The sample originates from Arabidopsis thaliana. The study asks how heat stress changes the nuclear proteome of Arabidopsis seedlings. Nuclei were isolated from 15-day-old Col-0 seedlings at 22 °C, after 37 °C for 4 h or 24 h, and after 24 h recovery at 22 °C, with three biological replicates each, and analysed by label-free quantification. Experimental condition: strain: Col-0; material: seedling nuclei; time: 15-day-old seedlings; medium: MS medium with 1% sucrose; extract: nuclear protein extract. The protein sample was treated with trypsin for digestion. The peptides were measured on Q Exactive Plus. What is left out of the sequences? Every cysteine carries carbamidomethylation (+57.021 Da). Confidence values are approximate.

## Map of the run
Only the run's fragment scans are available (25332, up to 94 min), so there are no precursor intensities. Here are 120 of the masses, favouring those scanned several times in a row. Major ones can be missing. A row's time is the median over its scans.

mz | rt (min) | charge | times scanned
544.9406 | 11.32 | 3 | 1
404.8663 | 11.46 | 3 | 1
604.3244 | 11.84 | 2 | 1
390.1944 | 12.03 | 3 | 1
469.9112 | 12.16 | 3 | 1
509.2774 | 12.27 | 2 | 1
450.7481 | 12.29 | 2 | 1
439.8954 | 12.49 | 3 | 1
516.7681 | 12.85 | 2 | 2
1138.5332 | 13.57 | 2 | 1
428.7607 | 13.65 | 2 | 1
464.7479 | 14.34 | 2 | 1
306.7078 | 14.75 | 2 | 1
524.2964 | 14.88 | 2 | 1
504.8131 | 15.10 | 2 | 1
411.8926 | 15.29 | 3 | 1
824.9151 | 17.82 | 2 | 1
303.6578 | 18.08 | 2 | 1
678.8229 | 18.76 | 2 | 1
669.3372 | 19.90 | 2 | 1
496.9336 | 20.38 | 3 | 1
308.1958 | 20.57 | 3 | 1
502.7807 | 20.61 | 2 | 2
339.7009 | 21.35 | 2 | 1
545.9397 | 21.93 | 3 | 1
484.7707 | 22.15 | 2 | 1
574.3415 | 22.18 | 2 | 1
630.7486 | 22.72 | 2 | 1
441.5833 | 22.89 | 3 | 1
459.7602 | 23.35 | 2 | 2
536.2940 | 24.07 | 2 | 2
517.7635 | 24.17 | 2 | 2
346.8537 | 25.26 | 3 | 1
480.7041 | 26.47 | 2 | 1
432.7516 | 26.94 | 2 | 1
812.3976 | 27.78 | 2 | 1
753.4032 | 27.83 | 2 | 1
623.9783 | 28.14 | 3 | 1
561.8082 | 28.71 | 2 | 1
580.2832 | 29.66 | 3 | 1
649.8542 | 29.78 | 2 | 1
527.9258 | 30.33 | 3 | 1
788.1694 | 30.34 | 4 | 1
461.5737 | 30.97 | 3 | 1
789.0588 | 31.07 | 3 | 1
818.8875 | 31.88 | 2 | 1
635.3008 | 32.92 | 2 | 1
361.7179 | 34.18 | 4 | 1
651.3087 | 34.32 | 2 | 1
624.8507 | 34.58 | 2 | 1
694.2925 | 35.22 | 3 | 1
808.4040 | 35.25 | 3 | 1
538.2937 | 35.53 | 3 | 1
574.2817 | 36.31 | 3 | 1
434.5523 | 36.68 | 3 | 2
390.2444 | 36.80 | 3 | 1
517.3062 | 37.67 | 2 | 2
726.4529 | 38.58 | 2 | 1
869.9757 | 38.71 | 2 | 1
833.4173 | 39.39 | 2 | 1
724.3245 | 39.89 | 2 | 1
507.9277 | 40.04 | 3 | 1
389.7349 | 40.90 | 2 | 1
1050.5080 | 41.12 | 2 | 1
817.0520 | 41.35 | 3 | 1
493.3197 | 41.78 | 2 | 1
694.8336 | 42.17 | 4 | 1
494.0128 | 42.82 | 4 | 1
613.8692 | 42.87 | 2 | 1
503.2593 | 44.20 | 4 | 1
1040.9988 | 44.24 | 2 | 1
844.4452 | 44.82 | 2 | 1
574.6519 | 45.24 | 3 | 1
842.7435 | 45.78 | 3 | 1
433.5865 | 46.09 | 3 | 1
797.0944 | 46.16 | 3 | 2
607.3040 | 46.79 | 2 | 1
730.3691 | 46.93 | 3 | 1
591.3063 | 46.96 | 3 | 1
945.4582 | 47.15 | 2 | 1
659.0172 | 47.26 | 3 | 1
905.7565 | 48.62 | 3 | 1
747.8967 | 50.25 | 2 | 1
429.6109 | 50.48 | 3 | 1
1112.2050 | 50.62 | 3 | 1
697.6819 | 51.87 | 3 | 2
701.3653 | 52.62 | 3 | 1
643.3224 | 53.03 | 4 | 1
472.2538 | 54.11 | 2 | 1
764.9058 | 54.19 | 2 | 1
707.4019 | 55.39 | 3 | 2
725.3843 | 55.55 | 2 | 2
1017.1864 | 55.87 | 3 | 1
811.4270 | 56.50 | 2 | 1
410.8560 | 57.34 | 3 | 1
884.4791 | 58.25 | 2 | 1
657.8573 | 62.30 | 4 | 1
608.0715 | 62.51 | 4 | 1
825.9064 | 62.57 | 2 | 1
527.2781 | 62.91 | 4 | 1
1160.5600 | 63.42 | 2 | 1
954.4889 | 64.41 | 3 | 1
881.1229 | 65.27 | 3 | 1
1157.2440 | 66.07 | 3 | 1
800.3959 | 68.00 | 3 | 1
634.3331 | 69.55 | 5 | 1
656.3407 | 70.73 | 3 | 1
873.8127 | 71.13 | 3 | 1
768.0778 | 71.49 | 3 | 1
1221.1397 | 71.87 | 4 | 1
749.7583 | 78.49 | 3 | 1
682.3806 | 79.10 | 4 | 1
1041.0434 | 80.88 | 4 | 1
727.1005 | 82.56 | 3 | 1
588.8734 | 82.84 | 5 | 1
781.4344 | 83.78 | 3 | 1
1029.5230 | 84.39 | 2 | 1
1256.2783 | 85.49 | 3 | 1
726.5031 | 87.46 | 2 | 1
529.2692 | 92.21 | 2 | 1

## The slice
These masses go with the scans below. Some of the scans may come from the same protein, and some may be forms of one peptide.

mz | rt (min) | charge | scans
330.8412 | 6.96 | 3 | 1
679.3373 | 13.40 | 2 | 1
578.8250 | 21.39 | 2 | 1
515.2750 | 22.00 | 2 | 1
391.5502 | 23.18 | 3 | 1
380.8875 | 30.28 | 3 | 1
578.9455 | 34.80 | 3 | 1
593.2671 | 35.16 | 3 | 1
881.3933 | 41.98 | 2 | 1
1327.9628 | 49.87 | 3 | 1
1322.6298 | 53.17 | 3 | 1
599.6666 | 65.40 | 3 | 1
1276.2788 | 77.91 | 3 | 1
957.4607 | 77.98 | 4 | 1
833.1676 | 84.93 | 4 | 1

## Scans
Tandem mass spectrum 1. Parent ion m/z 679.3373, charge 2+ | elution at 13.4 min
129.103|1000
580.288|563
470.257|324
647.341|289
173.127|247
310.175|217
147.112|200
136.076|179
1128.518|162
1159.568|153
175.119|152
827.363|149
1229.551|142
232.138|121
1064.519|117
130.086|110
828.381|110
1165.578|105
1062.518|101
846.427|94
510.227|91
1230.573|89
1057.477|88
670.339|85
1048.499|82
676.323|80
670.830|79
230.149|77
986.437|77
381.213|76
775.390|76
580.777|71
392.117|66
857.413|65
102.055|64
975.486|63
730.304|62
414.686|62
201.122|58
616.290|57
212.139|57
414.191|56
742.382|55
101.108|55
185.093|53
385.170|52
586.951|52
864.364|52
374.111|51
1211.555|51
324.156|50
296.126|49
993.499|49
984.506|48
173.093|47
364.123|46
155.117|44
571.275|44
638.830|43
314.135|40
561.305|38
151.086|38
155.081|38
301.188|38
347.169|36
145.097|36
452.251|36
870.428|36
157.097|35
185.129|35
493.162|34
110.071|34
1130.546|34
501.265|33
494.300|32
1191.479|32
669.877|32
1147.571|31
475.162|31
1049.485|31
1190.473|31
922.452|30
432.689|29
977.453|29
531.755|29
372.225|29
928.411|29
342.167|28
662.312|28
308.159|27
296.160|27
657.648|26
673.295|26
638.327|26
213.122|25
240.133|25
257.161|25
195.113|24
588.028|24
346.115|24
Fragment assignments:
m/z 147.112: y1 +K
m/z 310.175: y2 +Y
m/z 381.213: y3 +A
m/z 494.300: y4 +L
m/z 742.382: y6 +TM[Oxidation]
m/z 857.413: y7 +D
m/z 986.437: y8 +E
m/z 1057.477: y9 +A
m/z 1128.518: y10 +A
m/z 1229.551: y11 +T
m/z 230.149: b2 +KT
m/z 301.188: b3 +A
m/z 372.225: b4 +A
m/z 501.265: b5 +E
m/z 616.290: b6 +D
m/z 864.364: b8 +TM[Oxidation]
m/z 432.689: b8^2
m/z 977.453: b9 +L
m/z 1048.499: b10 +A
m/z 1211.555: b11 +Y
m/z 129.103: y1-18
m/z 130.086: y1-17
m/z 922.452: y8-64
m/z 1064.519: y10-64
m/z 212.139: b2-18
m/z 213.122: b2-17
m/z 101.108: a1
m/z 670.339: precursor-18^2
m/z 670.830: precursor-17^2
m/z 493.162: int(EDTM[Oxidation])
m/z 102.055: imm(E)
m/z 136.076: imm(Y)
Suggested sequence: KTAAEDTM[Oxidation]LAYK (50%); alternatively KTAAEDTM[Oxidation]IAYK (50%)
I/L variants: identical fragment masses.

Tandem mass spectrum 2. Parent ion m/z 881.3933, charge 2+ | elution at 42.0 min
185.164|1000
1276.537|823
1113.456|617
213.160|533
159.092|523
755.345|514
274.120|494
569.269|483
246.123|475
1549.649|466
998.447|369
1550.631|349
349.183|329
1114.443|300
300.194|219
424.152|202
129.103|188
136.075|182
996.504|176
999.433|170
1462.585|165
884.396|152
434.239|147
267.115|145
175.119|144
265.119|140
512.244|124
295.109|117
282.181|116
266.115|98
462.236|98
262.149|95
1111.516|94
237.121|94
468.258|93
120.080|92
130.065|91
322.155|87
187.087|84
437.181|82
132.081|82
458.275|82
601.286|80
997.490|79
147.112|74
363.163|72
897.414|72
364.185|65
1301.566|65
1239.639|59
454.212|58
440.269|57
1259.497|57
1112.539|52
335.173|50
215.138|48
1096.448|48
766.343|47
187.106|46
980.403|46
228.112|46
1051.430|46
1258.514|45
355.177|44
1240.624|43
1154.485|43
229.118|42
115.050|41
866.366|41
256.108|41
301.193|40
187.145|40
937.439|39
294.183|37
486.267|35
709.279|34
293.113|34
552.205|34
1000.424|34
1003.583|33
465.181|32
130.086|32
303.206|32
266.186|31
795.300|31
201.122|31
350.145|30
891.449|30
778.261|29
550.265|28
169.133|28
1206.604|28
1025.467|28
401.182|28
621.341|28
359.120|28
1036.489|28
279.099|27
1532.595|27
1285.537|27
Fragment assignments:
m/z 175.119: y1 +R
m/z 262.149: y2 +S
m/z 349.183: y3 +S
m/z 512.244: y4 +Y
m/z 569.269: y5 +G
m/z 755.345: y6 +W
m/z 884.396: y7 +E
m/z 998.447: y8 +N
m/z 1113.456: y9 +D
m/z 1276.537: y10 +Y
m/z 1462.585: y11 +W
m/z 1549.649: y12 +S
m/z 213.160: b2 +LV
m/z 300.194: b3 +S
m/z 486.267: b4 +W
m/z 866.366: y7-18
m/z 980.403: y8-18
m/z 1096.448: y9-17
m/z 1258.514: y10-18
m/z 1259.497: y10-17
m/z 1532.595: y12-17
m/z 282.181: b3-18
m/z 468.258: b4-18
m/z 185.164: a2
m/z 458.275: a4
m/z 187.106: int(VS)
m/z 246.123: int(SW-28)
m/z 256.108: int(SW-18)
m/z 274.120: int(SW)
m/z 279.099: int(YD)
m/z 359.120: int(DNE)
m/z 437.181: int(SWY)
m/z 465.181: int(WYD)
m/z 136.075: imm(Y)
m/z 159.092: imm(W)
Suggested sequence: LVSWYDNEWGYSSR (99%)

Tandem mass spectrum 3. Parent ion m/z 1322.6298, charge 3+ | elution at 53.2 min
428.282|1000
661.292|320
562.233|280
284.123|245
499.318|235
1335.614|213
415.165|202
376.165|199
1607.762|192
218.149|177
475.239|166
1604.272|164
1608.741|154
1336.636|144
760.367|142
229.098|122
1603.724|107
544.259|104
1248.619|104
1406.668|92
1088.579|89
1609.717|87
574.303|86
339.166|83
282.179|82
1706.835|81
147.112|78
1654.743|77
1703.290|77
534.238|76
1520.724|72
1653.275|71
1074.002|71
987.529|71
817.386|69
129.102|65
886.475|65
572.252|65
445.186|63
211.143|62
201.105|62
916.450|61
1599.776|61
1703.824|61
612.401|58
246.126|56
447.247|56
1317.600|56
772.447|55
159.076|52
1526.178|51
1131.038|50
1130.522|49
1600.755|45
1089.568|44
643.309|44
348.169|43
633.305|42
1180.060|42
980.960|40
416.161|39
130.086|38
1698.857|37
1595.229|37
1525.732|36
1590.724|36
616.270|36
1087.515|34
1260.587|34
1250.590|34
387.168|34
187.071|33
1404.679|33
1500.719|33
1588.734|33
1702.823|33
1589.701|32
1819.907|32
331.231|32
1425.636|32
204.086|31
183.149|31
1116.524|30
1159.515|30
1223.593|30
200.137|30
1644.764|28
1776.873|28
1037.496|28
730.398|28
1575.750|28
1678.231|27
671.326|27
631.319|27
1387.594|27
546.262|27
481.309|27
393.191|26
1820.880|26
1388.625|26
Fragment assignments:
m/z 147.112: y1 +K
m/z 218.149: y2 +A
m/z 331.231: y3 +L
m/z 428.282: y4 +P
m/z 499.318: y5 +A
m/z 612.401: y6 +L
m/z 772.447: y7 +C
m/z 886.475: y8 +N
m/z 987.529: y9 +T
m/z 1088.579: y10 +T
m/z 1248.619: y11 +C
m/z 1335.614: y12 +S
m/z 1406.668: y13 +A
m/z 1520.724: y14 +N
m/z 1607.762: y15 +S
m/z 1706.835: y16 +V
m/z 1819.907: y17 +I
m/z 1525.732: y27^2
m/z 1653.275: y30^2 +VGV
m/z 1702.823: y31^2 +V
m/z 187.071: b2 +DA
m/z 284.123: b3 +P
m/z 415.165: b4 +M
m/z 562.233: b5 +F
m/z 661.292: b6 +V
m/z 760.367: b7 +V
m/z 817.386: b8 +G
m/z 916.450: b9 +V
m/z 1425.636: b13
m/z 1588.734: b14 +Y
m/z 1074.002: b19^2
m/z 1130.522: b20^2 +I
m/z 1180.060: b21^2 +V
m/z 1223.593: b22^2 +S
m/z 129.102: y1-18
m/z 130.086: y1-17
m/z 200.137: y2-18
m/z 1590.724: y15-17
m/z 1116.524: y21-18^2
m/z 1595.229: y29-17^2
m/z 1644.764: y30-17^2
m/z 159.076: a2
m/z 387.168: a4
m/z 534.238: a5
m/z 633.305: a6
m/z 183.149: int(PL-28)
m/z 201.105: int(PM-28)
m/z 211.143: int(PL)
m/z 229.098: int(PM)
m/z 282.179: int(LAP)
m/z 376.165: int(PMF)
m/z 475.239: int(PMFV)
m/z 574.303: int(PMFVV)
Suggested sequence: DAPMFVVGVNEHEYKSDLDIVSNASCTTNCLAPLAK (99%)

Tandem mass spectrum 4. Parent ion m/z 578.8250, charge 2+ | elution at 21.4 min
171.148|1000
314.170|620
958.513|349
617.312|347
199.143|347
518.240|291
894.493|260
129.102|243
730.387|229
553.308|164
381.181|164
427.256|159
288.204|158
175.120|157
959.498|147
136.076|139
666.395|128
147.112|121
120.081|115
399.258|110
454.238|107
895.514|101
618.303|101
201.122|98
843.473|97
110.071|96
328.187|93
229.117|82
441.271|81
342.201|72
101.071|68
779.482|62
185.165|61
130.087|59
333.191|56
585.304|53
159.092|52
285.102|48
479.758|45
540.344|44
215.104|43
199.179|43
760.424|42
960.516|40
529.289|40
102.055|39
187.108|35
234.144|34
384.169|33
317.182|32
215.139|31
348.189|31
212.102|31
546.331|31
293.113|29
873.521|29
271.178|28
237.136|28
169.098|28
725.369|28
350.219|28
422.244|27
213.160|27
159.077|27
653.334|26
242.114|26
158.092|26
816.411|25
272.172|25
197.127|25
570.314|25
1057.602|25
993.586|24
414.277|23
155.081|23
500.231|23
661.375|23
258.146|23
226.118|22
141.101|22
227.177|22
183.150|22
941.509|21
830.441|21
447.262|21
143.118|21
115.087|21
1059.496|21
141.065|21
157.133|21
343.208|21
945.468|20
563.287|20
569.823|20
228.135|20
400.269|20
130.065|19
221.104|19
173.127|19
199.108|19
Fragment assignments:
m/z 147.112: y1 +K
m/z 234.144: y2 +S
m/z 381.181: y3 +M[Oxidation]
m/z 518.240: y4 +H
m/z 617.312: y5 +V
m/z 730.387: y6 +I
m/z 843.473: y7 +L
m/z 422.244: y7^2
m/z 958.513: y8 +D
m/z 479.758: y8^2
m/z 529.289: y9^2 +V
m/z 199.143: b2 +VV
m/z 314.170: b3 +D
m/z 427.256: b4 +L
m/z 540.344: b5 +I
m/z 129.102: y1-18
m/z 130.087: y1-17
m/z 317.182: y3-64
m/z 454.238: y4-64
m/z 500.231: y4-18
m/z 553.308: y5-64
m/z 666.395: y6-64
m/z 779.482: y7-64
m/z 171.148: a2
m/z 399.258: a4
m/z 569.823: precursor-18^2
m/z 570.314: precursor-17^2
m/z 185.165: int(IV-28)
m/z 187.108: int(VD-28)
m/z 199.179: int(LI-28)
m/z 201.122: int(DL-28)
m/z 213.160: int(IV)
m/z 215.104: int(VD)
m/z 227.177: int(LI)
m/z 229.117: int(DL)
m/z 237.136: int(VH)
m/z 285.102: int(HM[Oxidation])
m/z 328.187: int(VDL)
m/z 342.201: int(DLI)
m/z 350.219: int(IVH)
m/z 384.169: int(VHM[Oxidation])
m/z 441.271: int(VDLI)
m/z 110.071: imm(H)
Suggested sequence: VVDLIVHM[Oxidation]SK (99%)

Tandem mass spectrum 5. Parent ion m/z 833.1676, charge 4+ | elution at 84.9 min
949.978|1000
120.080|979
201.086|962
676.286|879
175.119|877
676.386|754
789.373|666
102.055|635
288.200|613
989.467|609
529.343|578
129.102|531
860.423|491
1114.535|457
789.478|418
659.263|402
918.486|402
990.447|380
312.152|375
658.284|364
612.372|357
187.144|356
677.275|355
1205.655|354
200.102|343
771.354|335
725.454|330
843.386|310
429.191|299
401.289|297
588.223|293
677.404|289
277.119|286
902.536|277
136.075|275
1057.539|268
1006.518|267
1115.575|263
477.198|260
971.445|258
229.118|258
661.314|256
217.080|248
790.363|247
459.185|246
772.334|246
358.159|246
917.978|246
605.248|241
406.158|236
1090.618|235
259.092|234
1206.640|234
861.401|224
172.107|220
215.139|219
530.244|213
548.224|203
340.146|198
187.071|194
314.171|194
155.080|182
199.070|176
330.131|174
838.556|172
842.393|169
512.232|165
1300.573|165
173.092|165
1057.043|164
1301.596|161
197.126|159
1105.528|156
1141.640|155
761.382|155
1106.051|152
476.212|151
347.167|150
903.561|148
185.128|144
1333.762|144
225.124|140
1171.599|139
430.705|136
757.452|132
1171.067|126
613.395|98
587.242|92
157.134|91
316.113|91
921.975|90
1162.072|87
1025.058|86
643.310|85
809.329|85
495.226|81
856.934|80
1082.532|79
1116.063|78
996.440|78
Fragment assignments:
m/z 175.119: y1 +R
m/z 288.200: y2 +L
m/z 401.289: y3 +L
m/z 529.343: y4 +Q
m/z 676.386: y5 +M[Oxidation]
m/z 789.478: y6 +I
m/z 902.536: y7 +L
m/z 1090.618: y9 +ST
m/z 1205.655: y10 +D
m/z 1333.762: y11 +K
m/z 856.934: y14^2 +ESY
m/z 949.978: y16^2 +GE
m/z 1006.518: y17^2 +L
m/z 1057.043: y18^2 +T
m/z 200.102: b2 +QA
m/z 347.167: b3 +F
m/z 476.212: b4 +E
m/z 605.248: b5 +E
m/z 676.286: b6 +A
m/z 789.373: b7 +I
m/z 860.423: b8 +A
m/z 989.467: b9 +E
m/z 917.978: y16-64^2
m/z 1106.051: y19-17^2
m/z 459.185: b4-17
m/z 587.242: b5-18
m/z 588.223: b5-17
m/z 658.284: b6-18
m/z 659.263: b6-17
m/z 771.354: b7-18
m/z 842.393: b8-18
m/z 843.386: b8-17
m/z 971.445: b9-18
m/z 1301.596: b12-17
m/z 172.107: a2
m/z 761.382: a7
m/z 157.134: int(AI-28)
m/z 173.092: int(EA-28)
m/z 185.128: int(AI)
m/z 187.071: int(GE)
m/z 187.144: int(TL-28)
m/z 197.126: int(TL-18)
m/z 199.070: int(DT-18)
m/z 201.086: int(EA)
m/z 215.139: int(TL)
m/z 217.080: int(DT)
m/z 229.118: int(LD)
m/z 259.092: int(EE)
m/z 277.119: int(FE)
m/z 314.171: int(EAI)
m/z 316.113: int(GEE)
m/z 330.131: int(EEA)
m/z 358.159: int(ELD)
m/z 406.158: int(FEE)
m/z 477.198: int(AFEE)
m/z 102.055: imm(E)
m/z 120.080: imm(F)
m/z 136.075: imm(Y)
m/z 918.486: y16-64^2 iso1
m/z 1057.539: y18^2 iso1
Suggested sequence: QAFEEAIAELDTLGEESYKDSTLIM[Oxidation]QLLR (99%)

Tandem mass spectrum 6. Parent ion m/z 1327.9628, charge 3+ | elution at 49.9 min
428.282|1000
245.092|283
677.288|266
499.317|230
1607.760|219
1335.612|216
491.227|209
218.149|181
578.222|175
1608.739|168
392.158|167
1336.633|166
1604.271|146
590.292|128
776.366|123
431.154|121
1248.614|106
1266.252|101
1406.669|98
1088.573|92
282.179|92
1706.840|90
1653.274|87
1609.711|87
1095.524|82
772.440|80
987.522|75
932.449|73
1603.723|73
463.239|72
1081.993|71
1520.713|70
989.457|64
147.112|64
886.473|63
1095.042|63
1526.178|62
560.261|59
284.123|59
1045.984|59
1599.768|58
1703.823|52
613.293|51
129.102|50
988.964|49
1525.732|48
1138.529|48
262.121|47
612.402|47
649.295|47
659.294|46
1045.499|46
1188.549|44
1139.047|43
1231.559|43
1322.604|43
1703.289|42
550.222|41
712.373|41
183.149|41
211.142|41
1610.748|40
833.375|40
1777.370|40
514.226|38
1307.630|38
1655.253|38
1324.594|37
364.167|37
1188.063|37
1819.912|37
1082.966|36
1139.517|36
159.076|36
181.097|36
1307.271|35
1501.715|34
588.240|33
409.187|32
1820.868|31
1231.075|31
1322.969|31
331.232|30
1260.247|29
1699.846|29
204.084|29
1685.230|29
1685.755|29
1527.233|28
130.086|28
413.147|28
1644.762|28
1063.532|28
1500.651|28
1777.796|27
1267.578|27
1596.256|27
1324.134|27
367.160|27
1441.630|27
Compared with scan 3, the neutral mass is about 16.00 Da heavier. The peaks in common include scan 3's y12, y13, y14, y15, y16, y17, y27^2 and y30^2. Moved by the same mass: that scan's b4 to 431.154, b5 to 578.222, b6 to 677.288, b7 to 776.366, b8 to 833.375.
Fragment assignments:
m/z 147.112: y1 +K
m/z 218.149: y2 +A
m/z 331.232: y3 +L
m/z 428.282: y4 +P
m/z 499.317: y5 +A
m/z 612.402: y6 +L
m/z 772.440: y7 +C
m/z 886.473: y8 +N
m/z 987.522: y9 +T
m/z 1088.573: y10 +T
m/z 1248.614: y11 +C
m/z 1335.612: y12 +S
m/z 1406.669: y13 +A
m/z 1520.713: y14 +N
m/z 1607.760: y15 +S
m/z 1706.840: y16 +V
m/z 1819.912: y17 +I
m/z 1525.732: y27^2
m/z 1603.723: y29^2 +GV
m/z 1653.274: y30^2 +V
m/z 284.123: b3 +DAP
m/z 431.154: b4 +M[Oxidation]
m/z 578.222: b5 +F
m/z 677.288: b6 +V
m/z 776.366: b7 +V
m/z 833.375: b8 +G
m/z 932.449: b9 +V
m/z 1441.630: b13
m/z 1081.993: b19^2
m/z 1138.529: b20^2 +I
m/z 1188.063: b21^2 +V
m/z 1231.559: b22^2 +S
m/z 1324.134: b24^2 +NA
m/z 1685.755: b30^2
m/z 1777.796: b32^2 +LA
m/z 129.102: y1-18
m/z 130.086: y1-17
m/z 1644.762: y30-17^2
m/z 367.160: b4-64
m/z 413.147: b4-18
m/z 514.226: b5-64
m/z 613.293: b6-64
m/z 659.294: b6-18
m/z 159.076: a2
m/z 649.295: a6
m/z 183.149: int(PL-28)
m/z 211.142: int(PL)
m/z 245.092: int(PM[Oxidation])
m/z 282.179: int(LAP)
m/z 392.158: int(PM[Oxidation]F)
m/z 491.227: int(PM[Oxidation]FV)
Suggested sequence: DAPM[Oxidation]FVVGVNEHEYKSDLDIVSNASCTTNCLAPLAK (99%)

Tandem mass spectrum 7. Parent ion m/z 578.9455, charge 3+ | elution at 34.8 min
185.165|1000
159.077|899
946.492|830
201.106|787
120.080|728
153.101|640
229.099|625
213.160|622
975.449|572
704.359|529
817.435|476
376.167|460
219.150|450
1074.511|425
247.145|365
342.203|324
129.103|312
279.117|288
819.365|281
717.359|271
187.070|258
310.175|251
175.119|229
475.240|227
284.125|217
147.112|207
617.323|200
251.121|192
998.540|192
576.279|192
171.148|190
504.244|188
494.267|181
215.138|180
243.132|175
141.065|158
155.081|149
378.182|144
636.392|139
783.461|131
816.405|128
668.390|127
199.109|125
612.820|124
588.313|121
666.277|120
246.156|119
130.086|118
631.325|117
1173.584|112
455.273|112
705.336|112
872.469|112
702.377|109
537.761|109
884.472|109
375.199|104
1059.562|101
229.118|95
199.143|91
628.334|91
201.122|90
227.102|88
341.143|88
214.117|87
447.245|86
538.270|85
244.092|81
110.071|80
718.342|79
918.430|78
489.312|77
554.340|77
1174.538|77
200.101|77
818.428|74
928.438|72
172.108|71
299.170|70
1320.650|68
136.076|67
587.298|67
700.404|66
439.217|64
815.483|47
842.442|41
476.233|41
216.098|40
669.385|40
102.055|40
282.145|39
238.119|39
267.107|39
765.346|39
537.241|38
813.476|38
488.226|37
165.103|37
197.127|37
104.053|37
Against scan 3, the neutral mass is about 2231.05 Da lighter. The peaks in common include that scan's b2, b3 and y1. Shifted by that mass, divided by the ion's charge: scan 3's y30^2 to 537.761 (y9^2 here), y31^2 to 587.298 (y10^2 here).
Fragment assignments:
m/z 147.112: y1 +K
m/z 310.175: y2 +Y
m/z 439.217: y3 +E
m/z 576.279: y4 +H
m/z 819.365: y6 +NE
m/z 918.430: y7 +V
m/z 975.449: y8 +G
m/z 488.226: y8^2
m/z 1074.511: y9 +V
m/z 537.761: y9^2
m/z 1173.584: y10 +V
m/z 587.298: y10^2
m/z 1320.650: y11 +F
m/z 187.070: b2 +DA
m/z 284.125: b3 +P
m/z 129.103: y1-18
m/z 130.086: y1-17
m/z 159.077: a2
m/z 376.167: int(PMF)
m/z 378.182: int(MFV)
m/z 631.325: int(PMFVVG)
m/z 102.055: imm(E)
m/z 104.053: imm(M)
m/z 110.071: imm(H)
m/z 120.080: imm(F)
m/z 136.076: imm(Y)
Suggested sequence: DAPMFVVGVNEHEYK (99%)

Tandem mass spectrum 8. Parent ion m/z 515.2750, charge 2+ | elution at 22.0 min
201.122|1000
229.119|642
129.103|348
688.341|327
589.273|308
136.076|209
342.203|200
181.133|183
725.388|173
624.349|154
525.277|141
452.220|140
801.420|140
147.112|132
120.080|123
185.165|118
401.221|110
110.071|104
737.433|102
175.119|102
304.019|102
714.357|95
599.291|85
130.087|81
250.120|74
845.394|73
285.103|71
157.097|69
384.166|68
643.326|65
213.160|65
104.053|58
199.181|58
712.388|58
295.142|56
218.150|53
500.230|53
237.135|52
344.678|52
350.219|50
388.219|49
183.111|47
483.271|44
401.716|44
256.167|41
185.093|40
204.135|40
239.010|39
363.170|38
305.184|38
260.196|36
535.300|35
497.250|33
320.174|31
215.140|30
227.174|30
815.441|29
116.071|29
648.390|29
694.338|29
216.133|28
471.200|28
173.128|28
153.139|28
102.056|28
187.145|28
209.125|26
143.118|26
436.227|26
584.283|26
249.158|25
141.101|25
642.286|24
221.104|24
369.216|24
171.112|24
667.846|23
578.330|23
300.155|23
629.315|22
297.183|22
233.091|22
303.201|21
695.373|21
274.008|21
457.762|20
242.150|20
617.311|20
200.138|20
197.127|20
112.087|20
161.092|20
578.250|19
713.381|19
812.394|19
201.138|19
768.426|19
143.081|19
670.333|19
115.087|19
Fragment assignments:
m/z 218.150: y2 +KA
m/z 305.184: y3 +S
m/z 452.220: y4 +M[Oxidation]
m/z 589.273: y5 +H
m/z 295.142: y5^2
m/z 688.341: y6 +V
m/z 344.678: y6^2
m/z 801.420: y7 +I
m/z 401.221: y7^2
m/z 457.762: y8^2 +L
m/z 229.119: b2 +DL
m/z 342.203: b3 +I
m/z 578.330: b5 +VH
m/z 812.394: b7 +M[Oxidation]S
m/z 200.138: y2-18
m/z 388.219: y4-64
m/z 525.277: y5-64
m/z 624.349: y6-64
m/z 670.333: y6-18
m/z 737.433: y7-64
m/z 201.122: a2
m/z 483.271: precursor-64^2
m/z 185.165: int(IV-28)
m/z 199.181: int(LI-28)
m/z 213.160: int(IV)
m/z 216.133: int(SK)
m/z 227.174: int(LI)
m/z 237.135: int(VH)
m/z 285.103: int(HM[Oxidation])
m/z 350.219: int(IVH)
m/z 363.170: int(M[Oxidation]SK)
m/z 471.200: int(VHM[Oxidation]S)
m/z 500.230: int(HM[Oxidation]SK)
m/z 104.053: imm(M)
m/z 110.071: imm(H)
Suggested sequence: DLIVHM[Oxidation]SKA (99%)

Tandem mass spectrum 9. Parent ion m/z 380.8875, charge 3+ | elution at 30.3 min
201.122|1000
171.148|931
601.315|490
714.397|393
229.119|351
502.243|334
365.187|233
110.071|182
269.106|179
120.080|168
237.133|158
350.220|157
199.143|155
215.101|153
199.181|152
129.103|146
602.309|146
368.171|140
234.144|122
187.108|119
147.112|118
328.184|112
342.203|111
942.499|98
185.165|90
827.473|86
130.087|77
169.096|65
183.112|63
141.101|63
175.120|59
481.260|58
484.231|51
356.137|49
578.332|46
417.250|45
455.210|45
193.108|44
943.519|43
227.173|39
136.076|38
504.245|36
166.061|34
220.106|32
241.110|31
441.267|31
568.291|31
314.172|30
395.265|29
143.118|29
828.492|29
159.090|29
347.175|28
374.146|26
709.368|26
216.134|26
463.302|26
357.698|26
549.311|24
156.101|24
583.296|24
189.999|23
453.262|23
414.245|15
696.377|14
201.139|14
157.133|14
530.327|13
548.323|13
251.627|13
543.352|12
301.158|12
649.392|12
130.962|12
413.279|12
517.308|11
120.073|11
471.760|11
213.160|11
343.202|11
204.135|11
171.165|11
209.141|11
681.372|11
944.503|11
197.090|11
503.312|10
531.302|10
Relative to scan 4, this peptide measures about 15.99 Da lighter. The peaks in common include that scan's b2, b3, y1 and y2. Moved by the same mass: that scan's y3 to 365.187, y4 to 502.243, y5 to 601.315, y6 to 714.397, y7 to 827.473.
Fragment assignments:
m/z 147.112: y1 +K
m/z 234.144: y2 +S
m/z 365.187: y3 +M
m/z 502.243: y4 +H
m/z 251.627: y4^2
m/z 601.315: y5 +V
m/z 301.158: y5^2
m/z 714.397: y6 +I
m/z 357.698: y6^2
m/z 827.473: y7 +L
m/z 414.245: y7^2
m/z 942.499: y8 +D
m/z 471.760: y8^2
m/z 199.143: b2 +VV
m/z 314.172: b3 +D
m/z 129.103: y1-18
m/z 130.087: y1-17
m/z 216.134: y2-18
m/z 347.175: y3-18
m/z 484.231: y4-18
m/z 583.296: y5-18
m/z 696.377: y6-18
m/z 171.148: a2
m/z 185.165: int(IV-28)
m/z 187.108: int(VD-28)
m/z 199.181: int(LI-28)
m/z 201.122: int(DL-28)
m/z 209.141: int(VH-28)
m/z 213.160: int(IV)
m/z 215.101: int(VD)
m/z 227.173: int(LI)
m/z 229.119: int(DL)
m/z 237.133: int(VH)
m/z 241.110: int(HM-28)
m/z 269.106: int(HM)
m/z 328.184: int(VDL)
m/z 342.203: int(DLI)
m/z 350.220: int(IVH)
m/z 356.137: int(HMS)
m/z 368.171: int(VHM)
m/z 441.267: int(VDLI)
m/z 455.210: int(VHMS)
m/z 463.302: int(LIVH)
m/z 481.260: int(IVHM)
m/z 110.071: imm(H)
Suggested sequence: VVDLIVHMSK (99%)

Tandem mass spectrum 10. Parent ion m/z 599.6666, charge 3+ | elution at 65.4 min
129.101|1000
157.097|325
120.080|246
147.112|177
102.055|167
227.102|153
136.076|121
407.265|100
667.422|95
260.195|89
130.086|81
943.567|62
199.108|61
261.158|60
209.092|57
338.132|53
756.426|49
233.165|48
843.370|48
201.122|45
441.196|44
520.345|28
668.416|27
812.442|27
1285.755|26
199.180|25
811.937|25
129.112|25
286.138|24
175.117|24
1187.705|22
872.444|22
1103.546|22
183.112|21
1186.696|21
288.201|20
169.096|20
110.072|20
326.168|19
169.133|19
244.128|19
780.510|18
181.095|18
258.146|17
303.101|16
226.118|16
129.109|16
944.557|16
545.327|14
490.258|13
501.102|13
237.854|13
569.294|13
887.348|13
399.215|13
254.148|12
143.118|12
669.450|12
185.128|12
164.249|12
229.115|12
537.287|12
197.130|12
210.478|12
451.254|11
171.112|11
Fragment assignments:
m/z 147.112: y1 +K
m/z 260.195: y2 +L
m/z 407.265: y3 +F
m/z 520.345: y4 +L
m/z 667.422: y5 +F
m/z 780.510: y6 +L
m/z 943.567: y7 +Y
m/z 1186.696: y9 +DK
m/z 1285.755: y10 +V
m/z 756.426: y12^2 +PE
m/z 157.097: b2 +GV
m/z 286.138: b3 +E
m/z 130.086: y1-17
m/z 811.937: y13-18^2
m/z 812.442: y13-17^2
m/z 129.101: a2
m/z 258.146: a3
m/z 199.108: int(EP-28)
m/z 209.092: int(EP-18)
m/z 227.102: int(EP)
m/z 233.165: int(LF-28)
m/z 244.128: int(DK)
m/z 261.158: int(LF)
m/z 326.168: int(VEP)
m/z 441.196: int(PEVD)
m/z 569.294: int(PEVDK)
m/z 102.055: imm(E)
m/z 120.080: imm(F)
m/z 136.076: imm(Y)
m/z 1187.705: y9 iso1
Suggested sequence: GVEPEVDKYLFLFLK (99%)

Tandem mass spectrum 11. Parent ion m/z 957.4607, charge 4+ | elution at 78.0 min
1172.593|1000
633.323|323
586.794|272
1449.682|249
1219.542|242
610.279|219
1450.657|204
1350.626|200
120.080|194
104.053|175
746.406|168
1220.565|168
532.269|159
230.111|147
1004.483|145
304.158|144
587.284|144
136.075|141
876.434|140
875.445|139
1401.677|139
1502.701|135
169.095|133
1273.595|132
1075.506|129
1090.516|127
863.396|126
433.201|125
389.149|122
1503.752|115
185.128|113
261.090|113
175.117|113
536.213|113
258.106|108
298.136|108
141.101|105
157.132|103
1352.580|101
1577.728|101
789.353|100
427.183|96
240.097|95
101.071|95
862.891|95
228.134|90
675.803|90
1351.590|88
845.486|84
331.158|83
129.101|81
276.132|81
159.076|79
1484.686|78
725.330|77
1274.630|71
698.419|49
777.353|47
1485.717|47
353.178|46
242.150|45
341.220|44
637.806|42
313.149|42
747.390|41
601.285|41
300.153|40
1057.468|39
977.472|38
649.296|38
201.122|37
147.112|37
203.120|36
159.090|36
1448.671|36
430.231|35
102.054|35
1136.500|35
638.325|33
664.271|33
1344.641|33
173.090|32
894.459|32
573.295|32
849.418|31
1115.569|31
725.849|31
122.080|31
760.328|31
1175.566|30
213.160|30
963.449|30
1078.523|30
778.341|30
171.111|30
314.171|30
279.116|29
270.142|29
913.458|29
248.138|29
Fragment assignments:
m/z 175.117: y1 +R
m/z 304.158: y2 +E
m/z 433.201: y3 +E
m/z 532.269: y4 +V
m/z 633.323: y5 +T
m/z 746.406: y6 +L
m/z 875.445: y7 +E
m/z 1004.483: y8 +E
m/z 1075.506: y9 +A
m/z 1172.593: y10 +P
m/z 586.794: y10^2
m/z 1273.595: y11 +T
m/z 1344.641: y12 +A
m/z 1401.677: y13 +G
m/z 1502.701: y14 +T
m/z 185.128: b2 +LA
m/z 314.171: b3 +E
m/z 1090.516: b9
m/z 1219.542: b10 +E
m/z 610.279: b10^2
m/z 1350.626: b11 +M
m/z 675.803: b11^2
m/z 1449.682: b12 +V
m/z 725.330: b12^2
m/z 1577.728: b13 +Q
m/z 789.353: b13^2
m/z 862.891: b14^2 +F
m/z 1484.686: y14-18
m/z 1485.717: y14-17
m/z 849.418: y16-17^2
m/z 913.458: y17-17^2
m/z 977.472: y18-18^2
m/z 601.285: b10-18^2
m/z 157.132: a2
m/z 141.101: int(PA-28)
m/z 159.076: int(TG)
m/z 169.095: int(PA)
m/z 173.090: int(AT)
m/z 201.122: int(VT)
m/z 213.160: int(LV)
m/z 228.134: int(VQ)
m/z 230.111: int(TGA)
m/z 240.097: int(EQ-18)
m/z 242.150: int(QL)
m/z 248.138: int(QF-28)
m/z 258.106: int(EQ)
m/z 261.090: int(EM)
m/z 270.142: int(ATP)
m/z 276.132: int(QF)
m/z 279.116: int(FM)
m/z 298.136: int(PAE)
m/z 331.158: int(TGAT)
m/z 389.149: int(MEQ)
m/z 536.213: int(QFME)
m/z 101.071: imm(Q)
m/z 102.054: imm(E)
m/z 104.053: imm(M)
m/z 120.080: imm(F)
m/z 136.075: imm(Y)
m/z 863.396: b14^2 iso1
Suggested sequence: LAEQAERYEEMVQFMEQLVTGATPAEELTVEER (99%)

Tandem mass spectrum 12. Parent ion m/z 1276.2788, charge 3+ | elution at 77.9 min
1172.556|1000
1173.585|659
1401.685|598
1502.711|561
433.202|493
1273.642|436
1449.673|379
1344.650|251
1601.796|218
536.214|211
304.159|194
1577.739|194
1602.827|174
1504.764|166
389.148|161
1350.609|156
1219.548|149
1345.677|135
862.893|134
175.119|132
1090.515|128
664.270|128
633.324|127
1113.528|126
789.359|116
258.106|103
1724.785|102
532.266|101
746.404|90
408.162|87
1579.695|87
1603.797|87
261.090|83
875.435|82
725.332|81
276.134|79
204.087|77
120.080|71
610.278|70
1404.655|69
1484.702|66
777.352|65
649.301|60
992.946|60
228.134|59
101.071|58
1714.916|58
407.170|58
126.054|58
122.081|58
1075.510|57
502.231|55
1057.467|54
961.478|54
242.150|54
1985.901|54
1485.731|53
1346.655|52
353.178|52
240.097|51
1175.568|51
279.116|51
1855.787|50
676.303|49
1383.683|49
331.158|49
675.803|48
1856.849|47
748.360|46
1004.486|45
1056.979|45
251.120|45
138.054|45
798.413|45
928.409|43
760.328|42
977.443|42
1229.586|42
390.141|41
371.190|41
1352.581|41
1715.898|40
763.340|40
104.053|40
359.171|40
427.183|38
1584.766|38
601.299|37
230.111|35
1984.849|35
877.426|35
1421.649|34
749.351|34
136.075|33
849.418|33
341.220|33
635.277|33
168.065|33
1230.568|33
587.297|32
Same neutral mass as scan 11, in a different charge state and at about the same time. Shared peaks include that scan's y5, y6, y7, y8, y9, y12, y13 and y14.
Fragment assignments:
m/z 175.119: y1 +R
m/z 304.159: y2 +E
m/z 433.202: y3 +E
m/z 532.266: y4 +V
m/z 633.324: y5 +T
m/z 746.404: y6 +L
m/z 875.435: y7 +E
m/z 1004.486: y8 +E
m/z 1075.510: y9 +A
m/z 1273.642: y11 +TP
m/z 1344.650: y12 +A
m/z 1401.685: y13 +G
m/z 1502.711: y14 +T
m/z 1601.796: y15 +V
m/z 1714.916: y16 +L
m/z 798.413: b7
m/z 961.478: b8 +Y
m/z 1090.515: b9 +E
m/z 1219.548: b10 +E
m/z 610.278: b10^2
m/z 1350.609: b11 +M
m/z 675.803: b11^2
m/z 1449.673: b12 +V
m/z 725.332: b12^2
m/z 1577.739: b13 +Q
m/z 789.359: b13^2
m/z 1724.785: b14 +F
m/z 862.893: b14^2
m/z 928.409: b15^2 +M
m/z 1984.849: b16 +E
m/z 992.946: b16^2
m/z 1056.979: b17^2 +Q
m/z 1113.528: b18^2 +L
m/z 1383.683: y13-18
m/z 1484.702: y14-18
m/z 1485.731: y14-17
m/z 1584.766: y15-17
m/z 849.418: y16-17^2
m/z 228.134: int(VQ)
m/z 230.111: int(TGA)
m/z 240.097: int(EQ-18)
m/z 242.150: int(QL)
m/z 251.120: int(FM-28)
m/z 258.106: int(EQ)
m/z 261.090: int(EM)
m/z 276.134: int(QF)
m/z 279.116: int(FM)
m/z 331.158: int(TGAT)
m/z 341.220: int(QLV)
m/z 353.178: int(EQL-18)
m/z 359.171: int(MVQ)
m/z 371.190: int(EQL)
m/z 389.148: int(MEQ)
m/z 407.170: int(QFM)
m/z 427.183: int(PAEE)
m/z 502.231: int(MEQL)
m/z 536.214: int(QFME)
m/z 101.071: imm(Q)
m/z 104.053: imm(M)
m/z 120.080: imm(F)
m/z 136.075: imm(Y)
m/z 676.303: b11^2 iso1
Suggested sequence: LAEQAERYEEMVQFMEQLVTGATPAEELTVEER (99%)

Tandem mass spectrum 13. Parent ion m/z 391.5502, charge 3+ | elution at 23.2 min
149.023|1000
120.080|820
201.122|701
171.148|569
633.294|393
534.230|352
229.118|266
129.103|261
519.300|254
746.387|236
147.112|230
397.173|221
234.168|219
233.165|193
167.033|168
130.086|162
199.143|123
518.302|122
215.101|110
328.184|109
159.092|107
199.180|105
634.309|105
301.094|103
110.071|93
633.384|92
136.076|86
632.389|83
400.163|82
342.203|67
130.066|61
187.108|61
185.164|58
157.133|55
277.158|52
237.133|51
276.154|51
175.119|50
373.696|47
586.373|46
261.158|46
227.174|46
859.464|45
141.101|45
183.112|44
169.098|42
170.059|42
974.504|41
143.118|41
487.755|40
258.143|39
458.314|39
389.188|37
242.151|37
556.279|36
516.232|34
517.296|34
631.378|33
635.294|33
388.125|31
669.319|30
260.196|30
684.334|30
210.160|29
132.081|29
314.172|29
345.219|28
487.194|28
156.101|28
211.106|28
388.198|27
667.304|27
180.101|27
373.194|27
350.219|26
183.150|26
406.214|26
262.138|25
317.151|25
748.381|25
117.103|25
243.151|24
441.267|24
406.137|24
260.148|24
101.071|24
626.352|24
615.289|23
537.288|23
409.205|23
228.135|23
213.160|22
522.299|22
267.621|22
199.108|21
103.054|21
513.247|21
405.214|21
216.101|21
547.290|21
Against scan 9, this peptide measures about 31.99 Da heavier. Recurring here: scan 9's b2, b3 and y1. Moved by the same mass, divided by the ion's charge: scan 9's y3 to 397.173, y4 to 534.230, y4^2 to 267.621, y5 to 633.294, y5^2 to 317.151.
Fragment assignments:
m/z 147.112: y1 +K
m/z 397.173: y3 +M[Dioxidation]S
m/z 534.230: y4 +H
m/z 267.621: y4^2
m/z 633.294: y5 +V
m/z 317.151: y5^2
m/z 746.387: y6 +I
m/z 373.696: y6^2
m/z 859.464: y7 +L
m/z 974.504: y8 +D
m/z 487.755: y8^2
m/z 537.288: y9^2 +V
m/z 199.143: b2 +VV
m/z 314.172: b3 +D
m/z 129.103: y1-18
m/z 130.086: y1-17
m/z 516.232: y4-18
m/z 615.289: y5-18
m/z 171.148: a2
m/z 328.184: int(VDL)
m/z 342.203: int(DLI)
m/z 350.219: int(IVH)
m/z 388.125: int(HM[Dioxidation]S)
m/z 400.163: int(VHM[Dioxidation])
m/z 441.267: int(VDLI)
m/z 487.194: int(VHM[Dioxidation]S)
m/z 513.247: int(IVHM[Dioxidation])
m/z 110.071: imm(H)
Suggested sequence: VVDLIVHM[Dioxidation]SK (90%)

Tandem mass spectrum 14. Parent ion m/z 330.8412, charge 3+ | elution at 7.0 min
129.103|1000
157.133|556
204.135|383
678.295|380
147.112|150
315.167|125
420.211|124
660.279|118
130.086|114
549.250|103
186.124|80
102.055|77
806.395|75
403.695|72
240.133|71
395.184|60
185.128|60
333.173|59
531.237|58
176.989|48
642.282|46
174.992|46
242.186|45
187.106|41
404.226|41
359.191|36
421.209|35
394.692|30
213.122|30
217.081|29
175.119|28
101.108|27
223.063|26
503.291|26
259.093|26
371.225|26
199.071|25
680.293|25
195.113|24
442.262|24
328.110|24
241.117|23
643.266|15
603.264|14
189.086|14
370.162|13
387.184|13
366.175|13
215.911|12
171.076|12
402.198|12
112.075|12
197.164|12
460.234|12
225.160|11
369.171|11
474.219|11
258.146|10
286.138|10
Fragment assignments:
m/z 147.112: y1 +K
m/z 204.135: y2 +G
m/z 333.173: y3 +E
m/z 420.211: y4 +S
m/z 549.250: y5 +E
m/z 678.295: y6 +E
m/z 806.395: y7 +K
m/z 403.695: y7^2
m/z 460.234: y8^2 +I
m/z 185.128: b2 +AI
m/z 442.262: b4 +KE
m/z 129.103: y1-18
m/z 130.086: y1-17
m/z 186.124: y2-18
m/z 187.106: y2-17
m/z 315.167: y3-18
m/z 402.198: y4-18
m/z 531.237: y5-18
m/z 660.279: y6-18
m/z 394.692: y7-18^2
m/z 395.184: y7-17^2
m/z 213.122: b4-17^2
m/z 157.133: a2
m/z 189.086: int(ES-28)
m/z 199.071: int(ES-18)
m/z 217.081: int(ES)
m/z 240.133: int(KE-18)
m/z 242.186: int(IK)
m/z 258.146: int(KE)
m/z 259.093: int(EE)
m/z 371.225: int(IKE)
m/z 387.184: int(KEE)
m/z 474.219: int(KEES)
m/z 101.108: imm(K)
m/z 102.055: imm(E)
Suggested sequence: AIKEESEGK (99%)

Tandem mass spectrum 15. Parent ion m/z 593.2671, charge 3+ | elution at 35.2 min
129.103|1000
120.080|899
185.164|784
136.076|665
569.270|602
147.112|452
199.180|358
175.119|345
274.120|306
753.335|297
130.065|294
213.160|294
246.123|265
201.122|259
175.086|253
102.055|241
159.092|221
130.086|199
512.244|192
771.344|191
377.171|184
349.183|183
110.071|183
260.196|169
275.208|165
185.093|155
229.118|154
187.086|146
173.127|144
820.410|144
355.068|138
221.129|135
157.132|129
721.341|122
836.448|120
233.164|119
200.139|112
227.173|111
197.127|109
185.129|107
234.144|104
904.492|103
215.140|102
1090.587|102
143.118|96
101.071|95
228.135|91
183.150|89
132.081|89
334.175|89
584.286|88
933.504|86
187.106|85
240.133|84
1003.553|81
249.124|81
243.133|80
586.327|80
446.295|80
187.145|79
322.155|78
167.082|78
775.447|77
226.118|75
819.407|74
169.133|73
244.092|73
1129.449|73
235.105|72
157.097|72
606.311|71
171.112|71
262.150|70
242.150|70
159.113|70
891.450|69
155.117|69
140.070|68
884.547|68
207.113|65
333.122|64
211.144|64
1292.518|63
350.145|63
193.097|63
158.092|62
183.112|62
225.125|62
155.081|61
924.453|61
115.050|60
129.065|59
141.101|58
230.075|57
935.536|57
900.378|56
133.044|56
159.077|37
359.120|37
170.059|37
Relative to scan 2, the neutral mass is about 16.01 Da heavier. Recurring here: that scan's b2, y1, y2, y3, y4 and y5. Shifted by that mass: scan 2's y6 to 771.344, y9 to 1129.449, y10 to 1292.518.
Fragment assignments:
m/z 175.119: y1 +R
m/z 262.150: y2 +S
m/z 349.183: y3 +S
m/z 512.244: y4 +Y
m/z 569.270: y5 +G
m/z 771.344: y6 +W[Oxidation]
m/z 900.378: y7 +E
m/z 1129.449: y9 +DN
m/z 1292.518: y10 +Y
m/z 213.160: b2 +LV
m/z 158.092: y1-17
m/z 753.335: y6-18
m/z 377.171: y6-18^2
m/z 185.164: a2
m/z 359.120: int(DNE)
m/z 102.055: imm(E)
m/z 136.076: imm(Y)
m/z 159.092: imm(W)
Suggested sequence: LVSWYDNEW[Oxidation]GYSSR (90%)

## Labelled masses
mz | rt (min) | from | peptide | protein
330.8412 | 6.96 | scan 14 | AIKEESEGK | GAPC2 (or a close relative)
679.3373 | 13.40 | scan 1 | KTAAEDTM[Oxidation]LAYK (I or L uncertain) | GRF6 (or a close relative)
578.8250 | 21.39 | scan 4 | VVDLIVHM[Oxidation]SK | GAPC2 (or a close relative)
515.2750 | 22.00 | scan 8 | DLIVHM[Oxidation]SKA | GAPC2 (or a close relative)
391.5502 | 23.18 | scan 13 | VVDLIVHM[Dioxidation]SK | GAPC2 (or a close relative)
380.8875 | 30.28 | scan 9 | VVDLIVHMSK | GAPC2 (or a close relative)
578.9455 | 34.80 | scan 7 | DAPMFVVGVNEHEYK | GAPC2 (or a close relative)
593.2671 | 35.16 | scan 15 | LVSWYDNEW[Oxidation]GYSSR | GAPC2 (or a close relative)
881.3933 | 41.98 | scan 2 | LVSWYDNEWGYSSR | GAPC2 (or a close relative)
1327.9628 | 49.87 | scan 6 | DAPM[Oxidation]FVVGVNEHEYKSDLDIVSNASCTTNCLAPLAK | GAPC2 (or a close relative)
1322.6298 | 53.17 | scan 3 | DAPMFVVGVNEHEYKSDLDIVSNASCTTNCLAPLAK | GAPC2 (or a close relative)
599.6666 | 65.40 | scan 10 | GVEPEVDKYLFLFLK | ATG3
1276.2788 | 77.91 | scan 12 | LAEQAERYEEMVQFMEQLVTGATPAEELTVEER | GRF6
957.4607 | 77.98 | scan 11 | LAEQAERYEEMVQFMEQLVTGATPAEELTVEER | GRF6
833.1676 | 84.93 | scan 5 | QAFEEAIAELDTLGEESYKDSTLIM[Oxidation]QLLR | GRF6 (or a close relative)

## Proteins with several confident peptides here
- Scans 1, 5, 11 and 12: 3 peptides of 14-3-3-like protein G-BOX factor 14 lambda (GRF6, P48349). These scans cover residues 16-48, 148-159 and 203-231 of its 248 residues. 2 of the peptides could also come from a close relative.
- Scans 2, 3, 4, 6, 7, 8, 9, 13, 14 and 15: 6 peptides of Glyceraldehyde-3-phosphate dehydrogenase GAPC2, cytosolic (GAPC2, Q9FX54). These scans cover residues 131-166, 265-273 and 314-338 of its 338 residues. Each could also come from a close relative.